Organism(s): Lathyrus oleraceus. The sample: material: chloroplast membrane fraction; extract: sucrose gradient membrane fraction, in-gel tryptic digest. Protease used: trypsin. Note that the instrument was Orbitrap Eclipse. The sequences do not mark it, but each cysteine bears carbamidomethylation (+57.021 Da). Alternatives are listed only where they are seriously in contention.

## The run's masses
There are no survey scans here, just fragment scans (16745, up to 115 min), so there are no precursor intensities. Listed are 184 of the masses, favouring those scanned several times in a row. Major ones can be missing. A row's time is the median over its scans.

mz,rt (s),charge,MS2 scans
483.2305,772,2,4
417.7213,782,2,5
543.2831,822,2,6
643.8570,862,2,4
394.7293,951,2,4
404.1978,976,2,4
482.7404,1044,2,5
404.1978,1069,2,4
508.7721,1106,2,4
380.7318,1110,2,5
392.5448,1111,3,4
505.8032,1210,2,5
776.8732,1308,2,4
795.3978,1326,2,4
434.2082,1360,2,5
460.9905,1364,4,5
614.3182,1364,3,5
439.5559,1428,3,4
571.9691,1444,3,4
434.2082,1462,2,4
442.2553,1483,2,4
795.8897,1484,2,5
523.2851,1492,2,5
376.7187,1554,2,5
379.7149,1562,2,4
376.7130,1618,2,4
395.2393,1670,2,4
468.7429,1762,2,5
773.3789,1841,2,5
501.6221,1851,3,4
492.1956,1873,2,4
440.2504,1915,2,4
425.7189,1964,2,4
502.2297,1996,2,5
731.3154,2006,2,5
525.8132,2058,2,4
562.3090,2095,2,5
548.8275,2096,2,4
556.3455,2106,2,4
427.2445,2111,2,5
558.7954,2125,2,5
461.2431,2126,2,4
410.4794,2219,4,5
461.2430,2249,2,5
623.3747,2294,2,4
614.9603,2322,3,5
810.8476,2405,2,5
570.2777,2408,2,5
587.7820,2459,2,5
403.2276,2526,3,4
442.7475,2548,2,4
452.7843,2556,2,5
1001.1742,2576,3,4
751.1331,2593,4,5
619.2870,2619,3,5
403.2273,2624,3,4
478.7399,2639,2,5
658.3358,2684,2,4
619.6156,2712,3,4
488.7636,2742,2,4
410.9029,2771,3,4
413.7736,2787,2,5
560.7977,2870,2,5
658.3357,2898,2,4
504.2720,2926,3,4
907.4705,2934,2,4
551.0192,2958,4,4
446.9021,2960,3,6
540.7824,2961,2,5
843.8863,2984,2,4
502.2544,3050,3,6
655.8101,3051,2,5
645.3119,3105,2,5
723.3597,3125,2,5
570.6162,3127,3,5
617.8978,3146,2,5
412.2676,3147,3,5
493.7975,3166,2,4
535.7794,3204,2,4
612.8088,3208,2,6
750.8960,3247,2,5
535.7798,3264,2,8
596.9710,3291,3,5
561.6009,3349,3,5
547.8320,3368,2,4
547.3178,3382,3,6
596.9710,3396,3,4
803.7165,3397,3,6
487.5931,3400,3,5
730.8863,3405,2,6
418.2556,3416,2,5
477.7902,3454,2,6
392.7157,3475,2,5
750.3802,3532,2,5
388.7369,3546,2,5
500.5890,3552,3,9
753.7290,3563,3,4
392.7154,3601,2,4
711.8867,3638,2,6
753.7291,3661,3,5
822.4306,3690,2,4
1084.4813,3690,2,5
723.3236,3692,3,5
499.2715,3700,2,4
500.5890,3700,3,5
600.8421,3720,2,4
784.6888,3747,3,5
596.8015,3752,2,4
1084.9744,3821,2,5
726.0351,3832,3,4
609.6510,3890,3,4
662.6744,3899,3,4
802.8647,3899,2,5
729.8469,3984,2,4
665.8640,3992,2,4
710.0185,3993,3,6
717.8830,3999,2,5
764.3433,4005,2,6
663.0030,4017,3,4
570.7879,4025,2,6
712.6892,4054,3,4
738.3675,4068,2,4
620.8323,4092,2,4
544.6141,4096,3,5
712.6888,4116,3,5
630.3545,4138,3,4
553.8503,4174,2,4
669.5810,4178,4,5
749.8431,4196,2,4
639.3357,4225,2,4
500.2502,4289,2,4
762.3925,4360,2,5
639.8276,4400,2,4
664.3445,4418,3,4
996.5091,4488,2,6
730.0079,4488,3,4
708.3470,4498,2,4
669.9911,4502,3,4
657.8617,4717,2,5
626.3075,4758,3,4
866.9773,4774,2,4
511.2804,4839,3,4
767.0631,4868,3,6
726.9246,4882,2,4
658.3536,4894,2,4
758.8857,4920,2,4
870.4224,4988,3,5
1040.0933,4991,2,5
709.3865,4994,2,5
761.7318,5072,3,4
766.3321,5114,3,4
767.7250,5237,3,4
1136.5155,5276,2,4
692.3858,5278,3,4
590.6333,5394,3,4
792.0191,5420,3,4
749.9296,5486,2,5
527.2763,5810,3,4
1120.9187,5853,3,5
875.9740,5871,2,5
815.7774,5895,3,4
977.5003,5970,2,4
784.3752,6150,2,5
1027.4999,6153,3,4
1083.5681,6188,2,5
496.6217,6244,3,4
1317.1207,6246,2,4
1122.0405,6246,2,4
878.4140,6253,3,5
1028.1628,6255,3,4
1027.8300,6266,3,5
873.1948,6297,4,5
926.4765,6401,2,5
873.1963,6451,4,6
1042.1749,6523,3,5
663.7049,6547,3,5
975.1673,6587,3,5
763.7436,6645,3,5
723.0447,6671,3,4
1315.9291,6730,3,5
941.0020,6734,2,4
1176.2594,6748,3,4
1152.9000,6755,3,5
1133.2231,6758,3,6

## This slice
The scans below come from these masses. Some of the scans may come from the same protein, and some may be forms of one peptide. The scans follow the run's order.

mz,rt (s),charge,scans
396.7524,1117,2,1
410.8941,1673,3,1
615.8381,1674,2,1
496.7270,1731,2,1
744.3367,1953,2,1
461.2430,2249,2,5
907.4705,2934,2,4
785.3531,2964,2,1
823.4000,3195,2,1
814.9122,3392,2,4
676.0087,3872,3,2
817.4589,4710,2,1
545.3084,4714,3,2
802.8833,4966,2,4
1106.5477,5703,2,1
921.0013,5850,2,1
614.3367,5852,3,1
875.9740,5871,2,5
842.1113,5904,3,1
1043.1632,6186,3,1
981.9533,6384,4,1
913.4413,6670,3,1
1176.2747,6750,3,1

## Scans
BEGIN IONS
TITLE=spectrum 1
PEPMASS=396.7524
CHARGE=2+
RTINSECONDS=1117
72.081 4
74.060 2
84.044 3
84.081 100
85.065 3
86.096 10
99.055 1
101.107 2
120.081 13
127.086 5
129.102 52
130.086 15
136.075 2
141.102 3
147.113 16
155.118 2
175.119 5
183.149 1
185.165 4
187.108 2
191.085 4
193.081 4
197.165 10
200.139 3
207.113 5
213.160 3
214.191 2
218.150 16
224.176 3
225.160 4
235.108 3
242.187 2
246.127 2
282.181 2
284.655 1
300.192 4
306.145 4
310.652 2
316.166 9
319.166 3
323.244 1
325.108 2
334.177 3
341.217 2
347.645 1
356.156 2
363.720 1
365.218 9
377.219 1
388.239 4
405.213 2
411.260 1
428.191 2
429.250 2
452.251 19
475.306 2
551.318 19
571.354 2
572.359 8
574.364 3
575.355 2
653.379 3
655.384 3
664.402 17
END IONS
Shortlist:
1. KLVSFAK (very high)
Fragment assignments: 72.08: immonium V; 84.08: immonium K-NH3; 86.10: immonium L/I; 101.11: a1; 120.08: immonium F; 129.10: y1-H2O; 130.09: y1-NH3; 147.11: y1; 200.14: y2-H2O; 214.19: a2; 218.15: y2; 224.18: b2-H2O; 225.16: b2-NH3; 242.19: b2; 282.18: internal LVS-H2O; 300.19: internal LVS; 306.15: internal SFA; 316.17: internal VSF-H2O; 323.24: b3-H2O; 334.18: internal VSF; 365.22: y3; 388.24: p-NH3++; 405.21: internal VSFA; 411.26: b4-NH3; 452.25: y4; 551.32: y5; 575.36: b5; 664.40: y6

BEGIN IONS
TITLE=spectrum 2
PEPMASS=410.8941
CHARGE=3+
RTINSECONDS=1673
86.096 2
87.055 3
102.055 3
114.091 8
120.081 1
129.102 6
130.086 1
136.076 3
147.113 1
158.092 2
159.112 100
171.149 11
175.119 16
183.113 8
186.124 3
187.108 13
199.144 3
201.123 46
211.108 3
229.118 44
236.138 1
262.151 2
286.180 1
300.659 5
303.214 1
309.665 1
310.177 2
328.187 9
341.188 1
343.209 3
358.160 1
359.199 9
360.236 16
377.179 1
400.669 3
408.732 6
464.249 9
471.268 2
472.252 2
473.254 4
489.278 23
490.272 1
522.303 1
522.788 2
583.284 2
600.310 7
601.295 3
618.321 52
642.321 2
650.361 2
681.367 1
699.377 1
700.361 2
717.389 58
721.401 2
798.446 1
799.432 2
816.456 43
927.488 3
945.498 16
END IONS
Shortlist:
1. SVVEVVEEGKR (very high)
Fragment assignments: 102.06: immonium E; 158.09: y1-NH3; 159.11: a2; 171.15: internal VV-CO; 175.12: y1; 186.12: internal GK; 187.11: b2; 199.14: internal VV; 201.12: internal VE-CO; 211.11: internal VE-H2O; 229.12: internal VE; 236.14: y4-H2O++; 300.66: y5-H2O++; 303.21: y2; 309.67: y5++; 310.18: internal VVE-H2O; 328.19: internal VVE; 343.21: y3-NH3; 358.16: internal VEE; 359.20: y6++; 360.24: y3; 408.73: y7++; 464.25: y8-H2O++; 471.27: y4-H2O; 472.25: y4-NH3; 473.25: y8++; 489.28: y4; 522.79: y9++; 600.31: y5-H2O; 601.30: y5-NH3; 618.32: y5; 699.38: y6-H2O; 700.36: y6-NH3; 717.39: y6; 798.45: y7-H2O; 799.43: y7-NH3; 816.46: y7; 927.49: y8-H2O; 945.50: y8

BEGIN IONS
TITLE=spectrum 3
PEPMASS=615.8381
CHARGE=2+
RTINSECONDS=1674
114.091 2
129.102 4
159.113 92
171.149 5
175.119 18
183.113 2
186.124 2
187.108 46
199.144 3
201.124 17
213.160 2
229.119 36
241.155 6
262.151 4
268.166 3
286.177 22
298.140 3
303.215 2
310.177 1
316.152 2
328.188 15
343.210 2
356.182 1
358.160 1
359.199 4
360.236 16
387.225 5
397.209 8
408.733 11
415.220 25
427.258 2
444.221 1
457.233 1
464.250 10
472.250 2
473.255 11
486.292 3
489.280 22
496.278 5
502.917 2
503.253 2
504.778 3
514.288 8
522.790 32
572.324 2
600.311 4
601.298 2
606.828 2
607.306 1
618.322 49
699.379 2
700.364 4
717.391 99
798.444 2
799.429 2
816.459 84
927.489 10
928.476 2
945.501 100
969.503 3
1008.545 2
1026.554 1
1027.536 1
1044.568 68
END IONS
Same neutral mass as scan 2, at another charge and at about the same time. Shared peaks include that scan's y5, y6, y6++, y7, y7++, y8, y8++ and y9++.
Shortlist:
1. SVVEVVEEGKR (very high)
Fragment assignments: 159.11: a2; 171.15: internal VV-CO; 175.12: y1; 186.12: internal GK; 187.11: b2; 199.14: internal VV; 201.12: internal VE-CO; 229.12: internal VE; 268.17: b3-H2O; 286.18: b3; 303.22: y2; 310.18: internal VVE-H2O; 328.19: internal VVE; 343.21: y3-NH3; 358.16: internal VEE; 359.20: y6++; 360.24: y3; 387.23: a4; 397.21: b4-H2O; 408.73: y7++; 415.22: b4; 427.26: internal VVEV; 457.23: internal EVVE; 464.25: y8-H2O++; 472.25: y4-NH3; 473.26: y8++; 486.29: a5; 489.28: y4; 496.28: b5-H2O; 514.29: b5; 522.79: y9++; 572.32: y10++; 600.31: y5-H2O; 601.30: y5-NH3; 618.32: y5; 699.38: y6-H2O; 700.36: y6-NH3; 717.39: y6; 798.44: y7-H2O; 799.43: y7-NH3; 816.46: y7; 927.49: y8-H2O; 945.50: y8; 1026.55: y9-H2O; 1027.54: y9-NH3; 1044.57: y9

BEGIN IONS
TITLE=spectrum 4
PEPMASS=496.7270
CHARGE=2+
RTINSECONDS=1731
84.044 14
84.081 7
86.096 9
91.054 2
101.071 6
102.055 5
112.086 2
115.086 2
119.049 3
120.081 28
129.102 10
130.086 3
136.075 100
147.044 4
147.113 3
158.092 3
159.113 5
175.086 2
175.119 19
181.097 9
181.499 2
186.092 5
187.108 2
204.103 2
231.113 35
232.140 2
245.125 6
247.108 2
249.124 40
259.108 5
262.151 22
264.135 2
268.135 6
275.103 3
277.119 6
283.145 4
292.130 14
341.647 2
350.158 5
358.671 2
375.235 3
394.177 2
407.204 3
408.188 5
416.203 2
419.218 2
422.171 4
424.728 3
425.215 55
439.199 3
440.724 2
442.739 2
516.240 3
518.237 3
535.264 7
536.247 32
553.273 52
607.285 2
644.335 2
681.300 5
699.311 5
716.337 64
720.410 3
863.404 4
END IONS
Shortlist:
1. EFYQYSR (very high)
Fragment assignments: 84.04: immonium E-H2O; 101.07: immonium Q; 102.06: a1; 112.09: immonium R-NH3; 120.08: immonium F; 136.08: immonium Y; 158.09: y1-NH3; 175.12: y1; 245.13: y2-NH3; 249.12: a2; 259.11: b2-H2O; 262.15: y2; 264.14: internal YQ-CO; 268.14: y4-H2O++; 277.12: b2; 292.13: internal YQ; 350.16: y5-NH3++; 358.67: y5++; 407.20: y3-H2O; 408.19: y3-NH3; 422.17: b3-H2O; 425.22: y3; 439.20: internal FYQ; 535.26: y4-H2O; 536.25: y4-NH3; 553.27: y4; 699.31: y5-NH3; 716.34: y5; 863.40: y6

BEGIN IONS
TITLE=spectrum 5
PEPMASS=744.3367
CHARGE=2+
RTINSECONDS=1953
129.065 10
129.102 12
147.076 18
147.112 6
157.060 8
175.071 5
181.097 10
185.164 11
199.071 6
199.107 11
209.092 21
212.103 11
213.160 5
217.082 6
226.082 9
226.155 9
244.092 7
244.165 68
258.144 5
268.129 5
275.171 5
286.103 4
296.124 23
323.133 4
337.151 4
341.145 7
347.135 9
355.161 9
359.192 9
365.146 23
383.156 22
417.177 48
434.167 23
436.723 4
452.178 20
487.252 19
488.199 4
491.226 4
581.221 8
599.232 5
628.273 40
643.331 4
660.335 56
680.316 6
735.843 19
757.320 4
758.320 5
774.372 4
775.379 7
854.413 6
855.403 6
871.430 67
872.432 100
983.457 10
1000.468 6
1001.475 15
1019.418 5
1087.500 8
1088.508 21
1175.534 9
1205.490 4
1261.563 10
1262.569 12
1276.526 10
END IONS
Shortlist:
1. EPSSSEPNPGFDPK (very high)
Fragment assignments: 129.10: y1-H2O; 147.11: y1; 199.11: a2; 209.09: b2-H2O; 226.16: y2-H2O; 244.17: y2; 296.12: b3-H2O; 323.13: internal EPN-H2O; 341.15: internal EPN; 359.19: y3; 383.16: b4-H2O; 417.18: internal PGFD; 488.20: b5; 599.23: b6-H2O; 628.27: internal PNPGFD; 660.34: y6; 774.37: y7; 854.41: y8-NH3; 871.43: y8; 983.46: y9-NH3; 1000.47: y9; 1087.50: y10; 1261.56: y12; 1262.57: y12 iso1

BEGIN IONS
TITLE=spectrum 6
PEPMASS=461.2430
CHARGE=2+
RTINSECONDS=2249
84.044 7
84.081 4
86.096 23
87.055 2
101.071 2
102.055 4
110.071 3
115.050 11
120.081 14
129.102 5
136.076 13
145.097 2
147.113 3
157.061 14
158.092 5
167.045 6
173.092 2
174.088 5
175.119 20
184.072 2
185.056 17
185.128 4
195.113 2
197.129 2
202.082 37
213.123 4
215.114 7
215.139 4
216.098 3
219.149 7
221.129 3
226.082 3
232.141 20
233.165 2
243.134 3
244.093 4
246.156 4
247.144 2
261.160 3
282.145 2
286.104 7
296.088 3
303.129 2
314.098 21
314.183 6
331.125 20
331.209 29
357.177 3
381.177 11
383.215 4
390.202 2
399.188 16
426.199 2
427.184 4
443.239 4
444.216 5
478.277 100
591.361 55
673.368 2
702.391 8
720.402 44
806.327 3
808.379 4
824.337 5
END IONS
Shortlist:
1. SNELFVGR (very high)
Fragment assignments: 84.04: immonium E-H2O; 86.10: immonium L/I; 87.06: immonium N; 102.06: immonium E; 120.08: immonium F; 158.09: y1-NH3; 174.09: a2; 175.12: y1; 184.07: b2-H2O; 185.06: b2-NH3; 202.08: b2; 215.11: y2-NH3; 215.14: internal EL-CO; 216.10: internal NE-CO; 219.15: internal FV-CO; 226.08: internal NE-H2O; 232.14: y2; 233.17: internal LF-CO; 243.13: internal EL; 244.09: internal NE; 247.14: internal FV; 261.16: internal LF; 303.13: a3; 314.10: b3-NH3; 314.18: y3-NH3; 331.13: b3; 331.21: y3; 357.18: internal NEL; 390.20: internal ELF; 426.20: b4-H2O; 427.18: b4-NH3; 478.28: y4; 591.36: y5; 702.39: y6-H2O; 720.40: y6

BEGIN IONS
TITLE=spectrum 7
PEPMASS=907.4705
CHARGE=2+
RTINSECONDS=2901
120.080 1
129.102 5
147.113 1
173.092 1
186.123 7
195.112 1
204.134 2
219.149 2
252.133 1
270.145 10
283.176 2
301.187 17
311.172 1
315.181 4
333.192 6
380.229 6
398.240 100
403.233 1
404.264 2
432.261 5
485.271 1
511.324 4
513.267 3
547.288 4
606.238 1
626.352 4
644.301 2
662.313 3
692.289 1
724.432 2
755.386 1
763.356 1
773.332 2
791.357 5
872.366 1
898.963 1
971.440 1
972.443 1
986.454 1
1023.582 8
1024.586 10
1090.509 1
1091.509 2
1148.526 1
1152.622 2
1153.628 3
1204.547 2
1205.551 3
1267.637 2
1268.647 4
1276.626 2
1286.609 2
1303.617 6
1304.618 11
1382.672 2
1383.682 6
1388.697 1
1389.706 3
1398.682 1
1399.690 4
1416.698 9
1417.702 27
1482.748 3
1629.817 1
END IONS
Shortlist:
1. GKFVDDEPTTGGVIPPGK (very high)
Fragment assignments: 120.08: immonium F; 129.10: y1-H2O; 147.11: y1; 186.12: b2; 195.11: internal PP; 204.13: y2; 252.13: internal PPG; 283.18: y3-H2O; 301.19: y3; 315.18: b3-H2O; 333.19: b3; 380.23: y4-H2O; 398.24: y4; 404.26: a4; 432.26: b4; 511.32: y5; 513.27: internal PTTGGV; 547.29: b5; 644.30: b6-H2O; 662.31: b6; 724.43: y8; 791.36: b7; 898.96: p-NH3++; 971.44: b9-H2O; 972.44: b9-H2O iso1; 1023.58: y11; 1024.59: y11 iso1; 1090.51: b10; 1091.51: b10 iso1; 1152.62: y12; 1204.55: b12; 1303.62: b13; 1382.67: y14; 1388.70: a14; 1398.68: b14-H2O; 1416.70: b14

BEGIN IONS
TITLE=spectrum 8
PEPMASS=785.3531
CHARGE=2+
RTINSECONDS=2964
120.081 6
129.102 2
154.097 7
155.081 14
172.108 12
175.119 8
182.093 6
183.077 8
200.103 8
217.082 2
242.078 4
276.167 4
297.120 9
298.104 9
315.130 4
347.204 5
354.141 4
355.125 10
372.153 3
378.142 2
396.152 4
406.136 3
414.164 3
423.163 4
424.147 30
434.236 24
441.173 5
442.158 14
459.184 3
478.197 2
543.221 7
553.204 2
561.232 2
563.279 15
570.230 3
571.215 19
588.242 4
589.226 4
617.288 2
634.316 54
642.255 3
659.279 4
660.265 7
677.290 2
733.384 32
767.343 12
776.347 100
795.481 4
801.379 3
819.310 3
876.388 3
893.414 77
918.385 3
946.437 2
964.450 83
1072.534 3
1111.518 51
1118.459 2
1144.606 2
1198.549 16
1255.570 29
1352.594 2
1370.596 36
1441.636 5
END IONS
Shortlist:
1. QADGSFACVAESATR (very high)
Fragment assignments: 120.08: immonium F; 172.11: a2; 175.12: y1; 182.09: b2-H2O; 183.08: b2-NH3; 200.10: b2; 217.08: internal ES; 276.17: y2; 297.12: b3-H2O; 298.10: b3-NH3; 315.13: b3; 347.20: y3; 354.14: b4-H2O; 355.13: b4-NH3; 372.15: b4; 434.24: y4; 441.17: b5-H2O; 442.16: b5-NH3; 459.18: b5; 563.28: y5; 588.24: b6-H2O; 589.23: b6-NH3; 617.29: y6-NH3; 634.32: y6; 659.28: b7-H2O; 660.27: b7-NH3; 677.29: b7; 733.38: y7; 776.35: p-H2O++; 819.31: b8-H2O; 876.39: y8-NH3; 893.41: y8; 918.39: b9-H2O; 946.44: y9-H2O; 964.45: y9; 1111.52: y10; 1118.46: b11-H2O; 1198.55: y11; 1255.57: y12; 1352.59: y13-H2O; 1370.60: y13; 1441.64: y14

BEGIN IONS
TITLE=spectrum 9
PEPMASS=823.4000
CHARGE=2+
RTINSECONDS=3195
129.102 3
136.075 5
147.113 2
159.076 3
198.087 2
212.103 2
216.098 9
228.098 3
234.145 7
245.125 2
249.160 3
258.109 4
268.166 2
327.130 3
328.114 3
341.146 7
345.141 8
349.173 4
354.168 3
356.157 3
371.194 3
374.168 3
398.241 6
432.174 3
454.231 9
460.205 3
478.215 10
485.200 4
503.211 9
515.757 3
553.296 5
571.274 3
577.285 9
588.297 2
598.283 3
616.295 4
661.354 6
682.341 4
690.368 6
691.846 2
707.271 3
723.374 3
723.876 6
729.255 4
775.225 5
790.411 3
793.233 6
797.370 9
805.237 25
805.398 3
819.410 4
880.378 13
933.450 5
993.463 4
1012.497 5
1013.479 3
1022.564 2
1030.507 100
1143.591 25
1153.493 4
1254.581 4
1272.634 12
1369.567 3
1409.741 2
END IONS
Shortlist:
1. ASSQELPNELVEDSK (very high)
Fragment assignments: 129.10: y1-H2O; 147.11: y1; 159.08: b2; 198.09: internal SQ-H2O; 212.10: internal PN; 216.10: internal SQ; 228.10: b3-H2O; 234.15: y2; 258.11: internal QE; 327.13: internal SQE-H2O; 341.15: internal PNE; 345.14: internal SQE; 349.17: y3; 356.16: b4-H2O; 371.19: internal QEL; 374.17: b4; 432.17: internal SSQE; 454.23: internal ELPN; 460.21: y4-H2O; 478.22: y4; 485.20: b5-H2O; 503.21: b5; 515.76: y9++; 553.30: internal PNELV; 577.29: y5; 588.30: a6; 598.28: b6-H2O; 616.30: b6; 682.34: internal PNELVE; 690.37: y6; 691.85: y12-H2O++; 819.41: y7; 933.45: y8; 1012.50: y9-H2O; 1013.48: y9-NH3; 1030.51: y9; 1143.59: y10; 1272.63: y11

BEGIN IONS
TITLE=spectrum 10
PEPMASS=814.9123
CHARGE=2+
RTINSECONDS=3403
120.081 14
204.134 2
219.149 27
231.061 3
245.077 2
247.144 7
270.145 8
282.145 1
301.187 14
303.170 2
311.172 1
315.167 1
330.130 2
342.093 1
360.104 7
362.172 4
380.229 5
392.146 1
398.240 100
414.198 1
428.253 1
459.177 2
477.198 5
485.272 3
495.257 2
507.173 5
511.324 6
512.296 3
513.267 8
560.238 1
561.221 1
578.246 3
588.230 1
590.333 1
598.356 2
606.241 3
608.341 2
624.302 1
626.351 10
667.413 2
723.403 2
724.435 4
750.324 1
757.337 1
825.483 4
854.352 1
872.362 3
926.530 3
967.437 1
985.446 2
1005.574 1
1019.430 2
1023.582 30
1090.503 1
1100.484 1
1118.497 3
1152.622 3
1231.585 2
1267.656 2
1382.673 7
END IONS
Relative to scan 7, the neutral mass is about 185.12 Da lighter. The peaks in common include scan 7's y2, y3, y4, y5, y8, y11, y12 and y14. Moved by the same mass: scan 7's b4 to 247.14 (b2 here), b5 to 362.17 (b3 here), b6 to 477.20 (b4 here), b7 to 606.24 (b5 here), b12 to 1019.43 (b10 here).
Shortlist:
1. FVDDEPTTGGVIPPGK (very high)
Fragment assignments: 120.08: immonium F; 204.13: y2; 219.15: a2; 231.06: internal DD; 245.08: internal DE; 247.14: b2; 301.19: y3; 315.17: internal TGGV; 330.13: internal VDD; 342.09: internal DDE-H2O; 360.10: internal DDE; 362.17: b3; 380.23: y4-H2O; 398.24: y4; 414.20: internal PTTGG; 477.20: b4; 511.32: y5; 512.30: y11++; 513.27: internal PTTGGV; 578.25: a5; 588.23: b5-H2O; 606.24: b5; 667.41: y7; 724.44: y8; 825.48: y9; 926.53: y10; 1005.57: y11-H2O; 1019.43: b10; 1023.58: y11; 1090.50: a11; 1100.48: b11-H2O; 1118.50: b11; 1152.62: y12; 1231.59: b12; 1267.66: y13; 1382.67: y14

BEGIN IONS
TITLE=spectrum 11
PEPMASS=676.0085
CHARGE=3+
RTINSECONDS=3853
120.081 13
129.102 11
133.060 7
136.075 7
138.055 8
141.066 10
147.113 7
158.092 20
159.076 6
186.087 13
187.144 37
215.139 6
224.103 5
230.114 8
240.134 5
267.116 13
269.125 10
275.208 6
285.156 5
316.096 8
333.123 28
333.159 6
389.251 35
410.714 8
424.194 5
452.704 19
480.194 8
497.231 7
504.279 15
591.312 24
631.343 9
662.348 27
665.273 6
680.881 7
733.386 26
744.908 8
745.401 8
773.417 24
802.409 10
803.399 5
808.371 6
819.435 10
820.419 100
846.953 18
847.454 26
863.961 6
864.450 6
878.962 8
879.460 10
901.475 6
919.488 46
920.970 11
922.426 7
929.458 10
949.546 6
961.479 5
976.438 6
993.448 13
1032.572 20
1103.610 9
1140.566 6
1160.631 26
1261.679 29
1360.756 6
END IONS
Shortlist:
1. SANLRCYTKEGIEQDLK via the M+1 peak (very low)
Fragment assignments: 129.10: y1-H2O; 136.08: immonium Y; 141.07: b2-H2O; 147.11: y1; 159.08: b2; 424.19: b7-H2O++; 662.35: y11++; 745.40: y6; 820.42: y13++; 1160.63: y10

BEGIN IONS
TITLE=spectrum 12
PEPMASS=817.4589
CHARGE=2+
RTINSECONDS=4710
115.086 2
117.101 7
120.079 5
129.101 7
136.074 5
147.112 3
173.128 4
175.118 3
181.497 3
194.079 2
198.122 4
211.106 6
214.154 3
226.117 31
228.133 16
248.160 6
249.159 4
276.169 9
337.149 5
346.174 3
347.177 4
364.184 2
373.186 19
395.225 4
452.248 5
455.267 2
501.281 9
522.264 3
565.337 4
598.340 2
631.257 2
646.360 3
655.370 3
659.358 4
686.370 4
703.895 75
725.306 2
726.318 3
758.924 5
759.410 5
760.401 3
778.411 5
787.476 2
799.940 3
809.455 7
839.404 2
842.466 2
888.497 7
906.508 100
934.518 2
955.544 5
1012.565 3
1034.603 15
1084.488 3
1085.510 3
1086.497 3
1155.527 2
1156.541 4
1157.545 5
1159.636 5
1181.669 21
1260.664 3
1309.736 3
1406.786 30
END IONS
Shortlist:
1. VQPQFKPPFLGFTK (very high)
Fragment assignments: 120.08: immonium F; 129.10: y1-H2O; 147.11: y1; 198.12: internal QP-CO; 211.11: b2-NH3; 226.12: internal QP; 228.13: b2; 248.16: y2; 276.17: internal FK; 373.19: internal PQF; 395.23: y3; 452.25: y4; 455.27: internal PPFL; 501.28: internal PQFK; 565.34: y5; 646.36: y11-H2O++; 655.37: y11++; 659.36: internal PPFLGF; 703.90: y12++; 758.92: y13-H2O++; 759.41: y13-NH3++; 809.46: y7; 888.50: y8-H2O; 906.51: y8; 1034.60: y9; 1181.67: y10; 1309.74: y11; 1406.79: y12

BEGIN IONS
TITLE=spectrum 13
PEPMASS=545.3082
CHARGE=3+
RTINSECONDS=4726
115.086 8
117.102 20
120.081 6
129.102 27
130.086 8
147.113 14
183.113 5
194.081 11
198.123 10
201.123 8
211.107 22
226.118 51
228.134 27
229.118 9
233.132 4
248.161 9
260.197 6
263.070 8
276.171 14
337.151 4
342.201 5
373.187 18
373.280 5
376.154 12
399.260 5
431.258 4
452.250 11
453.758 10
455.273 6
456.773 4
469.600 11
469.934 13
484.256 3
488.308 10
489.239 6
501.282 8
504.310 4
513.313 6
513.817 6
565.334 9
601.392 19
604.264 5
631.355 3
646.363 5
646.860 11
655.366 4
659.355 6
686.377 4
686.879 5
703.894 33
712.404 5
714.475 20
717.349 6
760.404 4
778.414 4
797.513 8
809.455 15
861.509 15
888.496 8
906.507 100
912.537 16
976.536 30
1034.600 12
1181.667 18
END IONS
The same neutral mass as scan 12, in a different charge state and at about the same time. Shared peaks include scan 12's y4, y5, y7, y8, y9, y10, y11++ and y12++.
Shortlist:
1. VQPQFKPPFLGFTK (very high)
Fragment assignments: 120.08: immonium F; 129.10: y1-H2O; 130.09: y1-NH3; 147.11: y1; 198.12: internal QP-CO; 211.11: b2-NH3; 226.12: internal QP; 228.13: b2; 248.16: y2; 276.17: internal FK; 373.19: internal PQF; 452.25: y4; 453.76: y8++; 469.60: y12+++; 469.93: y12+++ iso1; 501.28: internal PQFK; 565.33: y5; 646.36: y11-H2O++; 646.86: y11-NH3++; 655.37: y11++; 659.36: internal PPFLGF; 703.89: y12++; 712.40: y6; 809.46: y7; 888.50: y8-H2O; 906.51: y8; 1034.60: y9; 1181.67: y10
Probably mixed in: IDM(ox)IIDIIK (2+), giving 229.12: b2; 260.20: y2; 373.28: y3; 376.15: b3; 488.31: y4; 489.24: b4; 601.39: y5; 714.48: y6; 717.35: b6; 861.51: y7; 976.54: y8

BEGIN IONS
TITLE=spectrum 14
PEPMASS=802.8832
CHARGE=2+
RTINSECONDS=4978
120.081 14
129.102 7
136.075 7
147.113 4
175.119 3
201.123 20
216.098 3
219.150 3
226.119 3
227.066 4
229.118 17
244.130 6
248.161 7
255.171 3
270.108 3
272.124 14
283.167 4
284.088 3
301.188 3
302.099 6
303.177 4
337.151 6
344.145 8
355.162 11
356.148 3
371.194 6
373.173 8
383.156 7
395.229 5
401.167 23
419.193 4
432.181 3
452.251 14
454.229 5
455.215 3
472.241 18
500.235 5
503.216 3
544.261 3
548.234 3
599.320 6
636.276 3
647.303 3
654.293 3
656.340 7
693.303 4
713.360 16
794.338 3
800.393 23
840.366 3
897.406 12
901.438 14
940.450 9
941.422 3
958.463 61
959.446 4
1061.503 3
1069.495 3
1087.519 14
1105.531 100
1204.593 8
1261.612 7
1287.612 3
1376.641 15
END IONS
Shortlist:
1. VEDGVFGTSGGFGFTK (very high)
Fragment assignments: 120.08: immonium F; 129.10: y1-H2O; 147.11: y1; 201.12: a2; 229.12: b2; 248.16: y2; 272.12: internal DGV; 284.09: internal EDG-H2O; 302.10: internal EDG; 344.15: b3; 373.17: a4; 383.16: b4-H2O; 395.23: y3; 401.17: b4; 419.19: internal DGVF; 452.25: y4; 472.24: a5; 500.24: b5; 544.26: y11-H2O++; 599.32: y5; 647.30: b6; 656.34: y6; 713.36: y7; 800.39: y8; 901.44: y9; 940.45: y10-H2O; 958.46: y10; 1087.52: y11-H2O; 1105.53: y11; 1204.59: y12; 1261.61: y13; 1376.64: y14

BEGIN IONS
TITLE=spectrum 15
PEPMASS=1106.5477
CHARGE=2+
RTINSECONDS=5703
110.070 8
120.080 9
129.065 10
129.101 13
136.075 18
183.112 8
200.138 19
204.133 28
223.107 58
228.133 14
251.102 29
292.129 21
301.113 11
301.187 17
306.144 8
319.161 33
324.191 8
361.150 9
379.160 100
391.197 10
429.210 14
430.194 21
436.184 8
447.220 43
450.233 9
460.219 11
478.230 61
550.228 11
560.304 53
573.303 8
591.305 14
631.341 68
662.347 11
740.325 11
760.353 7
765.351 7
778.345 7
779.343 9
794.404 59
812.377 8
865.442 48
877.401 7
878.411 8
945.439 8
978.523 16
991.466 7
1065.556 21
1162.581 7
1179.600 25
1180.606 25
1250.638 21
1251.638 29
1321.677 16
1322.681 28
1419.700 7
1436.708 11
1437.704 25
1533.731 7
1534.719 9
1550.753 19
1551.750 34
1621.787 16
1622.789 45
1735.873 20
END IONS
Shortlist:
1. SYQVLANDAANSLAYALQDGK (very high)
Fragment assignments: 129.10: y1-H2O; 136.08: immonium Y; 200.14: internal QV-CO; 204.13: y2; 223.11: a2; 228.13: internal QV; 251.10: b2; 292.13: internal YQ; 301.11: internal AND; 306.14: internal AYA; 319.16: y3; 361.15: b3-H2O; 379.16: b3; 391.20: internal YQV; 429.21: y4-H2O; 430.19: y4-NH3; 447.22: y4; 450.23: a4; 460.22: b4-H2O; 478.23: b4; 560.30: y5; 573.30: b5-H2O; 631.34: y6; 662.35: b6; 794.40: y7; 865.44: y8; 945.44: b9-NH3; 978.52: y9; 1065.56: y10; 1162.58: y11-NH3; 1179.60: y11; 1180.61: y11 iso1; 1250.64: y12; 1251.64: y12 iso1; 1321.68: y13; 1436.71: y14; 1533.73: y15-NH3; 1550.75: y15; 1551.75: y15 iso1; 1621.79: y16

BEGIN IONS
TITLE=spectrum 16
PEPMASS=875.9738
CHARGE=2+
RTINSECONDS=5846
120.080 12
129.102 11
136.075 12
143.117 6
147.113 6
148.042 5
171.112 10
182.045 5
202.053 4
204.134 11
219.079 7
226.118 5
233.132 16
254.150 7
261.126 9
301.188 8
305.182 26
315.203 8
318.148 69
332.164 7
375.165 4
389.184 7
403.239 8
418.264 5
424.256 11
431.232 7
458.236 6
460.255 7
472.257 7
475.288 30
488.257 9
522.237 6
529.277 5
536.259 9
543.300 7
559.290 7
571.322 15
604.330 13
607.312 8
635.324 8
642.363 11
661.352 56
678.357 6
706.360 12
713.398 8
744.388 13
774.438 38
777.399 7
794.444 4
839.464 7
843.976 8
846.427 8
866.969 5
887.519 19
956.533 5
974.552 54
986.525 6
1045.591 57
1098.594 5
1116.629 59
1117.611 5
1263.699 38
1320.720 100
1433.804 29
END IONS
Shortlist:
1. VAM(ox)IGFAASILGEGITGK (very high)
Fragment assignments: 120.08: immonium F; 129.10: y1-H2O; 143.12: a2; 147.11: y1; 171.11: b2; 204.13: y2; 219.08: internal AM(ox); 233.13: internal M(ox)I-CO; 254.15: b3-CH4SO; 261.13: internal M(ox)I; 305.18: y3; 318.15: b3; 332.16: internal AM(ox)I; 389.18: internal AM(ox)IG; 403.24: a4; 418.26: y4; 424.26: b5-CH4SO; 431.23: b4; 475.29: y5; 488.26: b5; 571.32: b6-CH4SO; 604.33: y6; 635.32: b6; 642.36: b7-CH4SO; 661.35: y7; 706.36: b7; 713.40: b8-CH4SO; 774.44: y8; 777.40: b8; 843.98: p-CH4SO++; 846.43: b9-H2O; 866.97: p-H2O++; 887.52: y9; 956.53: y10-H2O; 974.55: y10; 1045.59: y11; 1116.63: y12; 1263.70: y13; 1320.72: y14; 1433.80: y15

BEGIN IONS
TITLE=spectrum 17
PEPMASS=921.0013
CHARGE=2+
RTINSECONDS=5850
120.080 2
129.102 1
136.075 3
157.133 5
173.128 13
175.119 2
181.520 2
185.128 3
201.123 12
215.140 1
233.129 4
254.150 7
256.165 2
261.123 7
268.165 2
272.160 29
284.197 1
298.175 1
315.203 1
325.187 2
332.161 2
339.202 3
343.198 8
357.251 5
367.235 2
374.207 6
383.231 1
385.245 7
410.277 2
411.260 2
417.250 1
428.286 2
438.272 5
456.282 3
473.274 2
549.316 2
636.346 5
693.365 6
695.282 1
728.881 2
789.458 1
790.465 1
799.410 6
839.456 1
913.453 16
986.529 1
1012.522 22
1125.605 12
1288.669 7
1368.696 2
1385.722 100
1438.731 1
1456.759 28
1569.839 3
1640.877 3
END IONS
Shortlist:
1. TVAIAPYIVNYSGAVFR (very high)
Fragment assignments: 120.08: immonium F; 136.08: immonium Y; 157.13: internal AI-CO; 173.13: a2; 175.12: y1; 185.13: internal AI; 201.12: b2; 233.13: internal PY-CO; 254.15: b3-H2O; 256.17: internal AIA; 261.12: internal PY; 272.16: b3; 284.20: internal VAI; 332.16: internal APY; 357.25: a4; 367.24: b4-H2O; 374.21: internal PYI; 385.25: b4; 428.29: a5; 438.27: b5-H2O; 456.28: b5; 473.27: internal PYIV; 549.32: y5; 636.35: y6; 693.37: y12++; 728.88: y13++; 799.41: y7; 913.45: y8; 1012.52: y9; 1125.61: y10; 1288.67: y11; 1368.70: y12-NH3; 1385.72: y12; 1456.76: y13; 1569.84: y14; 1640.88: y15

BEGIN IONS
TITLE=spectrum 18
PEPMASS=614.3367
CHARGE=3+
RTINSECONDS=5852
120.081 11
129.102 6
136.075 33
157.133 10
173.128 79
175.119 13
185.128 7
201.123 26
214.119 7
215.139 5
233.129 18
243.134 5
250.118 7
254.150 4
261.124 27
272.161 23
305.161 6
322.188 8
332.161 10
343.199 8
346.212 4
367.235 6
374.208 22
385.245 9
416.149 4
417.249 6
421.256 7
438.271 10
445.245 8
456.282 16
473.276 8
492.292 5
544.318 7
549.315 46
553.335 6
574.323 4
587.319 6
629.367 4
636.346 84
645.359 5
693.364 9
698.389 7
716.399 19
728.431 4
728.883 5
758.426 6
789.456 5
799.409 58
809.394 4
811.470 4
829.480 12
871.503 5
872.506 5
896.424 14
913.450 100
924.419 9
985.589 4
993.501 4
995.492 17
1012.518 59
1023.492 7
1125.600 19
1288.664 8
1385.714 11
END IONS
Same neutral mass as scan 17, at another charge and at about the same time. Recurring here: scan 17's y7, y8, y9, y10, y11, y12, y12++ and y13++.
Shortlist:
1. TVAIAPYIVNYSGAVFR (very high)
Fragment assignments: 120.08: immonium F; 136.08: immonium Y; 157.13: internal AI-CO; 173.13: a2; 175.12: y1; 185.13: internal AI; 201.12: b2; 214.12: internal VN; 233.13: internal PY-CO; 254.15: b3-H2O; 261.12: internal PY; 272.16: b3; 305.16: y2-NH3; 322.19: y2; 332.16: internal APY; 367.24: b4-H2O; 374.21: internal PYI; 385.25: b4; 421.26: y3; 438.27: b5-H2O; 445.25: internal IAPY; 456.28: b5; 473.28: internal PYIV; 492.29: y4; 549.32: y5; 553.34: b6; 587.32: internal PYIVN; 636.35: y6; 693.36: y12++; 698.39: b7-H2O; 716.40: b7; 728.88: y13++; 799.41: y7; 811.47: b8-H2O; 829.48: b8; 896.42: y8-NH3; 913.45: y8; 995.49: y9-NH3; 1012.52: y9; 1125.60: y10; 1288.66: y11; 1385.71: y12

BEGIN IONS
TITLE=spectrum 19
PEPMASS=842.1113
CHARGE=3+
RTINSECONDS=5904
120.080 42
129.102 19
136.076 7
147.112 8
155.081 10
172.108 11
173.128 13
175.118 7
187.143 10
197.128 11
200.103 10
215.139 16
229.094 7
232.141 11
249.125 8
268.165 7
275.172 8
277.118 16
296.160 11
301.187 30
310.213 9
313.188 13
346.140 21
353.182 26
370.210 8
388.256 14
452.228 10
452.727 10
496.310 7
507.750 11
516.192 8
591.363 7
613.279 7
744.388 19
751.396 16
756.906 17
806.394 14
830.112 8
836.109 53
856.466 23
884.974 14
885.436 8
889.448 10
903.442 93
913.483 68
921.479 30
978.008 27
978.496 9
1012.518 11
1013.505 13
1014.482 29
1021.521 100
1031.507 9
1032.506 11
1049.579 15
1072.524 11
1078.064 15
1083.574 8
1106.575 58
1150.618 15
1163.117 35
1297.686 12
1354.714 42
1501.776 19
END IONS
Against scan 6, the neutral mass is about 1602.84 Da heavier. The peaks in common include that scan's y1, y2 and y5.
Shortlist:
1. QALGLSEGGPLFGFTKSNELFVGR (very high)
Fragment assignments: 120.08: immonium F; 155.08: internal GP; 172.11: a2; 175.12: y1; 200.10: b2; 232.14: y2; 249.13: internal FT; 268.17: internal GPL; 296.16: b3-NH3; 313.19: b3; 353.18: b4-NH3; 370.21: b4; 452.73: y8-NH3++; 591.36: y5; 751.40: y13++; 836.11: p-H2O+++; 856.47: y15++; 884.97: y16++; 913.48: y17++; 921.48: y8; 978.01: y18++; 1012.52: y19-H2O++; 1021.52: y19++; 1049.58: y9; 1078.06: y20++; 1106.58: y21++; 1150.62: y10; 1163.12: y22++; 1297.69: y11; 1354.71: y12; 1501.78: y13
Probably mixed in: ITLSVTQTKPETGEVIGVFESIQPSDTDLGAK (4+), giving 147.11: y1; 215.14: b2; 275.17: y3; 388.26: y4; 806.39: y8; 903.44: y9; 1031.51: y10

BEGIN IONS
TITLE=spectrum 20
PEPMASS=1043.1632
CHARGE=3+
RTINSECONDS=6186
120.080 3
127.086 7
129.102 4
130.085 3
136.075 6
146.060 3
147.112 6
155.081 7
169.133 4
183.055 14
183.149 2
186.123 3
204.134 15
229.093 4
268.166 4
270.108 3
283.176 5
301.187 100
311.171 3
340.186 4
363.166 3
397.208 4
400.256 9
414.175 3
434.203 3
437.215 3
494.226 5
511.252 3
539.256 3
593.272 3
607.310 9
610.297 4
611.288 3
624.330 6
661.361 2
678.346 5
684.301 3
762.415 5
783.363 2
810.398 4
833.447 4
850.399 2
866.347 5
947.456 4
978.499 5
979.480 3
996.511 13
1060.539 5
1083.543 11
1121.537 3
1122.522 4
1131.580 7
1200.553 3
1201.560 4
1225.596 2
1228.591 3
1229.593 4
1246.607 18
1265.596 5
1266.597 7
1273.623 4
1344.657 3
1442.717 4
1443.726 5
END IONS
Shortlist: unidentified

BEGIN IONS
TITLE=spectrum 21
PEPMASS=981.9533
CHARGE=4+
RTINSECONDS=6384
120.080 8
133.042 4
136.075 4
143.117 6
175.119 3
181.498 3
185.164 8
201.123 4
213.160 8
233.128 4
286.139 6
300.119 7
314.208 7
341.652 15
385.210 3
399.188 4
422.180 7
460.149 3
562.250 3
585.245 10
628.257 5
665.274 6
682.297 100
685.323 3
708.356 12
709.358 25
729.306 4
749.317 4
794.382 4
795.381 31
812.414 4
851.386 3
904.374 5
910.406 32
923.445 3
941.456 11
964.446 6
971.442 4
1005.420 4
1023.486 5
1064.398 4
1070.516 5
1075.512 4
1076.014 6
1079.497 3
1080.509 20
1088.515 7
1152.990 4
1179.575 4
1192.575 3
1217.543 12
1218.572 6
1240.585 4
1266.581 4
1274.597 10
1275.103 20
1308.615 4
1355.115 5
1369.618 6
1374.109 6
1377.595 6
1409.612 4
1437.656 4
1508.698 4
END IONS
Shortlist:
1. LVTPDGTQEFECPSDVYILDHAEEVGIDLPYSCR (very high)
Fragment assignments: 120.08: immonium F; 133.04: immonium C(cam); 136.08: immonium Y; 175.12: y1; 185.16: a2; 201.12: internal VT; 213.16: b2; 286.14: internal EVG; 300.12: internal PSD; 314.21: b3; 341.65: y5++; 385.21: internal VGID; 399.19: internal PSDV; 422.18: y3; 460.15: internal CPSD; 562.25: internal PSDVY; 585.25: y4; 628.26: internal PDGTQE; 665.27: y5-NH3; 682.30: y5; 795.38: y6; 812.41: b8; 910.41: y7; 923.45: b9-H2O; 941.46: b9; 1023.49: y8; 1070.52: b10-H2O; 1075.51: y18++; 1076.01: y18++ iso1; 1080.51: y9; 1088.52: b10; 1179.58: y10; 1274.60: y22++; 1275.10: y22++ iso1; 1308.62: y11; 1377.60: b12; 1437.66: y12; 1508.70: y13

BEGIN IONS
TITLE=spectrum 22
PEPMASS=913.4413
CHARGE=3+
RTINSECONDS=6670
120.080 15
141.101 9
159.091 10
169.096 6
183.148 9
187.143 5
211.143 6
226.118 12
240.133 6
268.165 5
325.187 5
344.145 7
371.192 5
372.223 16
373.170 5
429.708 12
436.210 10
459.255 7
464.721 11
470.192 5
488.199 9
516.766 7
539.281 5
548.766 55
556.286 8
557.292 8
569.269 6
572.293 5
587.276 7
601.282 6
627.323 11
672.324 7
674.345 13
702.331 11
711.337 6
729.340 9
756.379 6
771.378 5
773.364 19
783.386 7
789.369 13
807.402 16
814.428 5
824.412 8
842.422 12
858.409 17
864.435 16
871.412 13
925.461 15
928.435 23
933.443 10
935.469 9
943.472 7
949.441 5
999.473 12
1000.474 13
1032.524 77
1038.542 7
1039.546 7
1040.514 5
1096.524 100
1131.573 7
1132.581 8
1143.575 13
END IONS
Shortlist:
1. AALDSVDGITIGSLDDVPAGPM(ox)ASFFR (high)
Fragment assignments: 120.08: immonium F; 141.10: internal PA-CO; 169.10: internal PA; 226.12: internal PAG; 268.17: internal VPA; 325.19: internal VPAG; 344.15: internal LDD; 371.19: b4; 373.17: internal GSLD; 436.21: y7++; 464.72: y8++; 516.77: y10-CH4SO++; 539.28: b6-H2O; 548.77: y10++; 556.29: y4; 557.29: b6; 627.32: y5; 672.32: b7; 729.34: b8; 814.43: a9; 824.41: b9-H2O; 842.42: b9; 864.44: y8-CH4SO; 871.41: y7; 925.46: b10-H2O; 928.44: y8; 935.47: y9-CH4SO; 943.47: b10; 999.47: y9; 1000.47: y9 iso1; 1032.52: y10-CH4SO; 1038.54: b11-H2O; 1039.55: b11-H2O iso1; 1096.52: y10

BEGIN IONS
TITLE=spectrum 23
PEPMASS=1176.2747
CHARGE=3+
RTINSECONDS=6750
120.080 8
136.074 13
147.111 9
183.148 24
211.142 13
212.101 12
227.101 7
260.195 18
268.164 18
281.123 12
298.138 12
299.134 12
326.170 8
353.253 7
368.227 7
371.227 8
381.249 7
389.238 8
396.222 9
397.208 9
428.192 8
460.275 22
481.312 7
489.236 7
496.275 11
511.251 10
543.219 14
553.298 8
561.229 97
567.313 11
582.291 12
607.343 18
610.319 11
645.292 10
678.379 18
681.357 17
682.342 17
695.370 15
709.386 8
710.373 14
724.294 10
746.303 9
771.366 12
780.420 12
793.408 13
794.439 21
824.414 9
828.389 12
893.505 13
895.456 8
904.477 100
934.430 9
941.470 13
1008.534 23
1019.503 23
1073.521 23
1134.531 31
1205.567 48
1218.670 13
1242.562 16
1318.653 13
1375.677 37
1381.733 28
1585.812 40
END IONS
Shortlist:
1. IAGGPLGEVVDPLYPGGSFDPLGLAEVPEAFAELK via the M+2 peak (high)
Fragment assignments: 120.08: immonium F; 136.07: immonium Y; 147.11: y1; 212.10: internal GGP; 260.20: y2; 268.16: internal GPL; 298.14: internal PEA; 299.13: internal PGGS; 326.17: internal DPL; 368.23: a5; 371.23: y3-H2O; 381.25: internal PLGL; 389.24: y3; 396.22: b5; 397.21: internal PLGE; 460.28: y4; 489.24: internal DPLY; 496.28: internal PLGEV; 561.23: internal PGGSFD; 607.34: y5; 678.38: y6; 695.37: b8; 794.44: b9; 893.51: b10; 904.48: y8; 1008.53: b11; 1218.67: b13; 1381.73: b14

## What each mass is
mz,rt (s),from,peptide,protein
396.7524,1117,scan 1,KLVSFAK,chlorophyll(ide) b reductase (A0A9D5AQL5)
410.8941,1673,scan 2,SVVEVVEEGKR,Cardiolipin synthase N-terminal domain-containing protein (A0A9D4WS54)
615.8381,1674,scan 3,SVVEVVEEGKR,Cardiolipin synthase N-terminal domain-containing protein (A0A9D4WS54)
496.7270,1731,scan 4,EFYQYSR,Cardiolipin synthase N-terminal domain-containing protein (A0A9D4WS54)
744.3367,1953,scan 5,EPSSSEPNPGFDPK,Protein LOW PSII ACCUMULATION 3 (A0A9D4W0I5)
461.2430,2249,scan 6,SNELFVGR,"Photosystem II 22 kDa protein, chloroplastic (A0A0N7BU01)"
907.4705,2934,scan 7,GKFVDDEPTTGGVIPPGK,"Photosystem II 22 kDa protein, chloroplastic (A0A0N7BU01)"
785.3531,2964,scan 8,QADGSFACVAESATR,Protein LOW PSII ACCUMULATION 3 (A0A9D4W0I5)
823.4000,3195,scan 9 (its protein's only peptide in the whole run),ASSQELPNELVEDSK,Uncharacterized protein (A0A9D4WBH7) (rests on one peptide)
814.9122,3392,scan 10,FVDDEPTTGGVIPPGK,"Photosystem II 22 kDa protein, chloroplastic (A0A0N7BU01)"
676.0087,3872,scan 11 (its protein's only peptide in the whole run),SANLRCYTKEGIEQDLK via the M+1 peak (only a guess),"DUF7745 domain-containing protein (A0A9D5BHW2), if the peptide is right (rests on one peptide)"
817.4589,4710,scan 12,VQPQFKPPFLGFTK,Uncharacterized protein (A0A9D5B4C4)
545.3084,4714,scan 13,VQPQFKPPFLGFTK,Uncharacterized protein (A0A9D5B4C4)
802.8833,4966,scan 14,VEDGVFGTSGGFGFTK,"Photosystem II 22 kDa protein, chloroplastic (A0A0N7BU01)"
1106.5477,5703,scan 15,SYQVLANDAANSLAYALQDGK,Protein LOW PSII ACCUMULATION 3 (A0A9D4W0I5)
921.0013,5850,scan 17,TVAIAPYIVNYSGAVFR,Protein LOW PSII ACCUMULATION 3 (A0A9D4W0I5)
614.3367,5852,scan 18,TVAIAPYIVNYSGAVFR,Protein LOW PSII ACCUMULATION 3 (A0A9D4W0I5)
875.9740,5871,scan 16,VAM(ox)IGFAASILGEGITGK,"Photosystem II 22 kDa protein, chloroplastic (A0A0N7BU01)"
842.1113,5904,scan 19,QALGLSEGGPLFGFTKSNELFVGR,"Photosystem II 22 kDa protein, chloroplastic (A0A0N7BU01)"
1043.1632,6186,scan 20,unassigned,-
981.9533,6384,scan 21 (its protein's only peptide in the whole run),LVTPDGTQEFECPSDVYILDHAEEVGIDLPYSCR,PETF (rests on one peptide)
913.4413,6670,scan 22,AALDSVDGITIGSLDDVPAGPM(ox)ASFFR,Protein LOW PSII ACCUMULATION 3 (A0A9D4W0I5)
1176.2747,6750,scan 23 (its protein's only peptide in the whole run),IAGGPLGEVVDPLYPGGSFDPLGLAEVPEAFAELK via the M+2 peak,AB96 (rests on one peptide)

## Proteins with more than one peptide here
- Scans 2, 3 and 4: 2 peptides of Cardiolipin synthase N-terminal domain-containing protein (KIW84_053073, A0A9D4WS54). These scans cover residues 93-103 and 259-265 of its 338 residues.
- Scans 5, 8, 15, 17, 18 and 22: 5 peptides of Protein LOW PSII ACCUMULATION 3 (KIW84_076939, A0A9D4W0I5). These scans cover residues 50-63, 73-93, 159-185, 284-300 and 312-326 of its 377 residues.
- Scans 6, 7, 10, 14, 16 and 19: 6 peptides of Photosystem II 22 kDa protein, chloroplastic (KIW84_052636, A0A0N7BU01). These scans cover residues 80-95, 104-121, 161-178 and 182-205 of its 270 residues.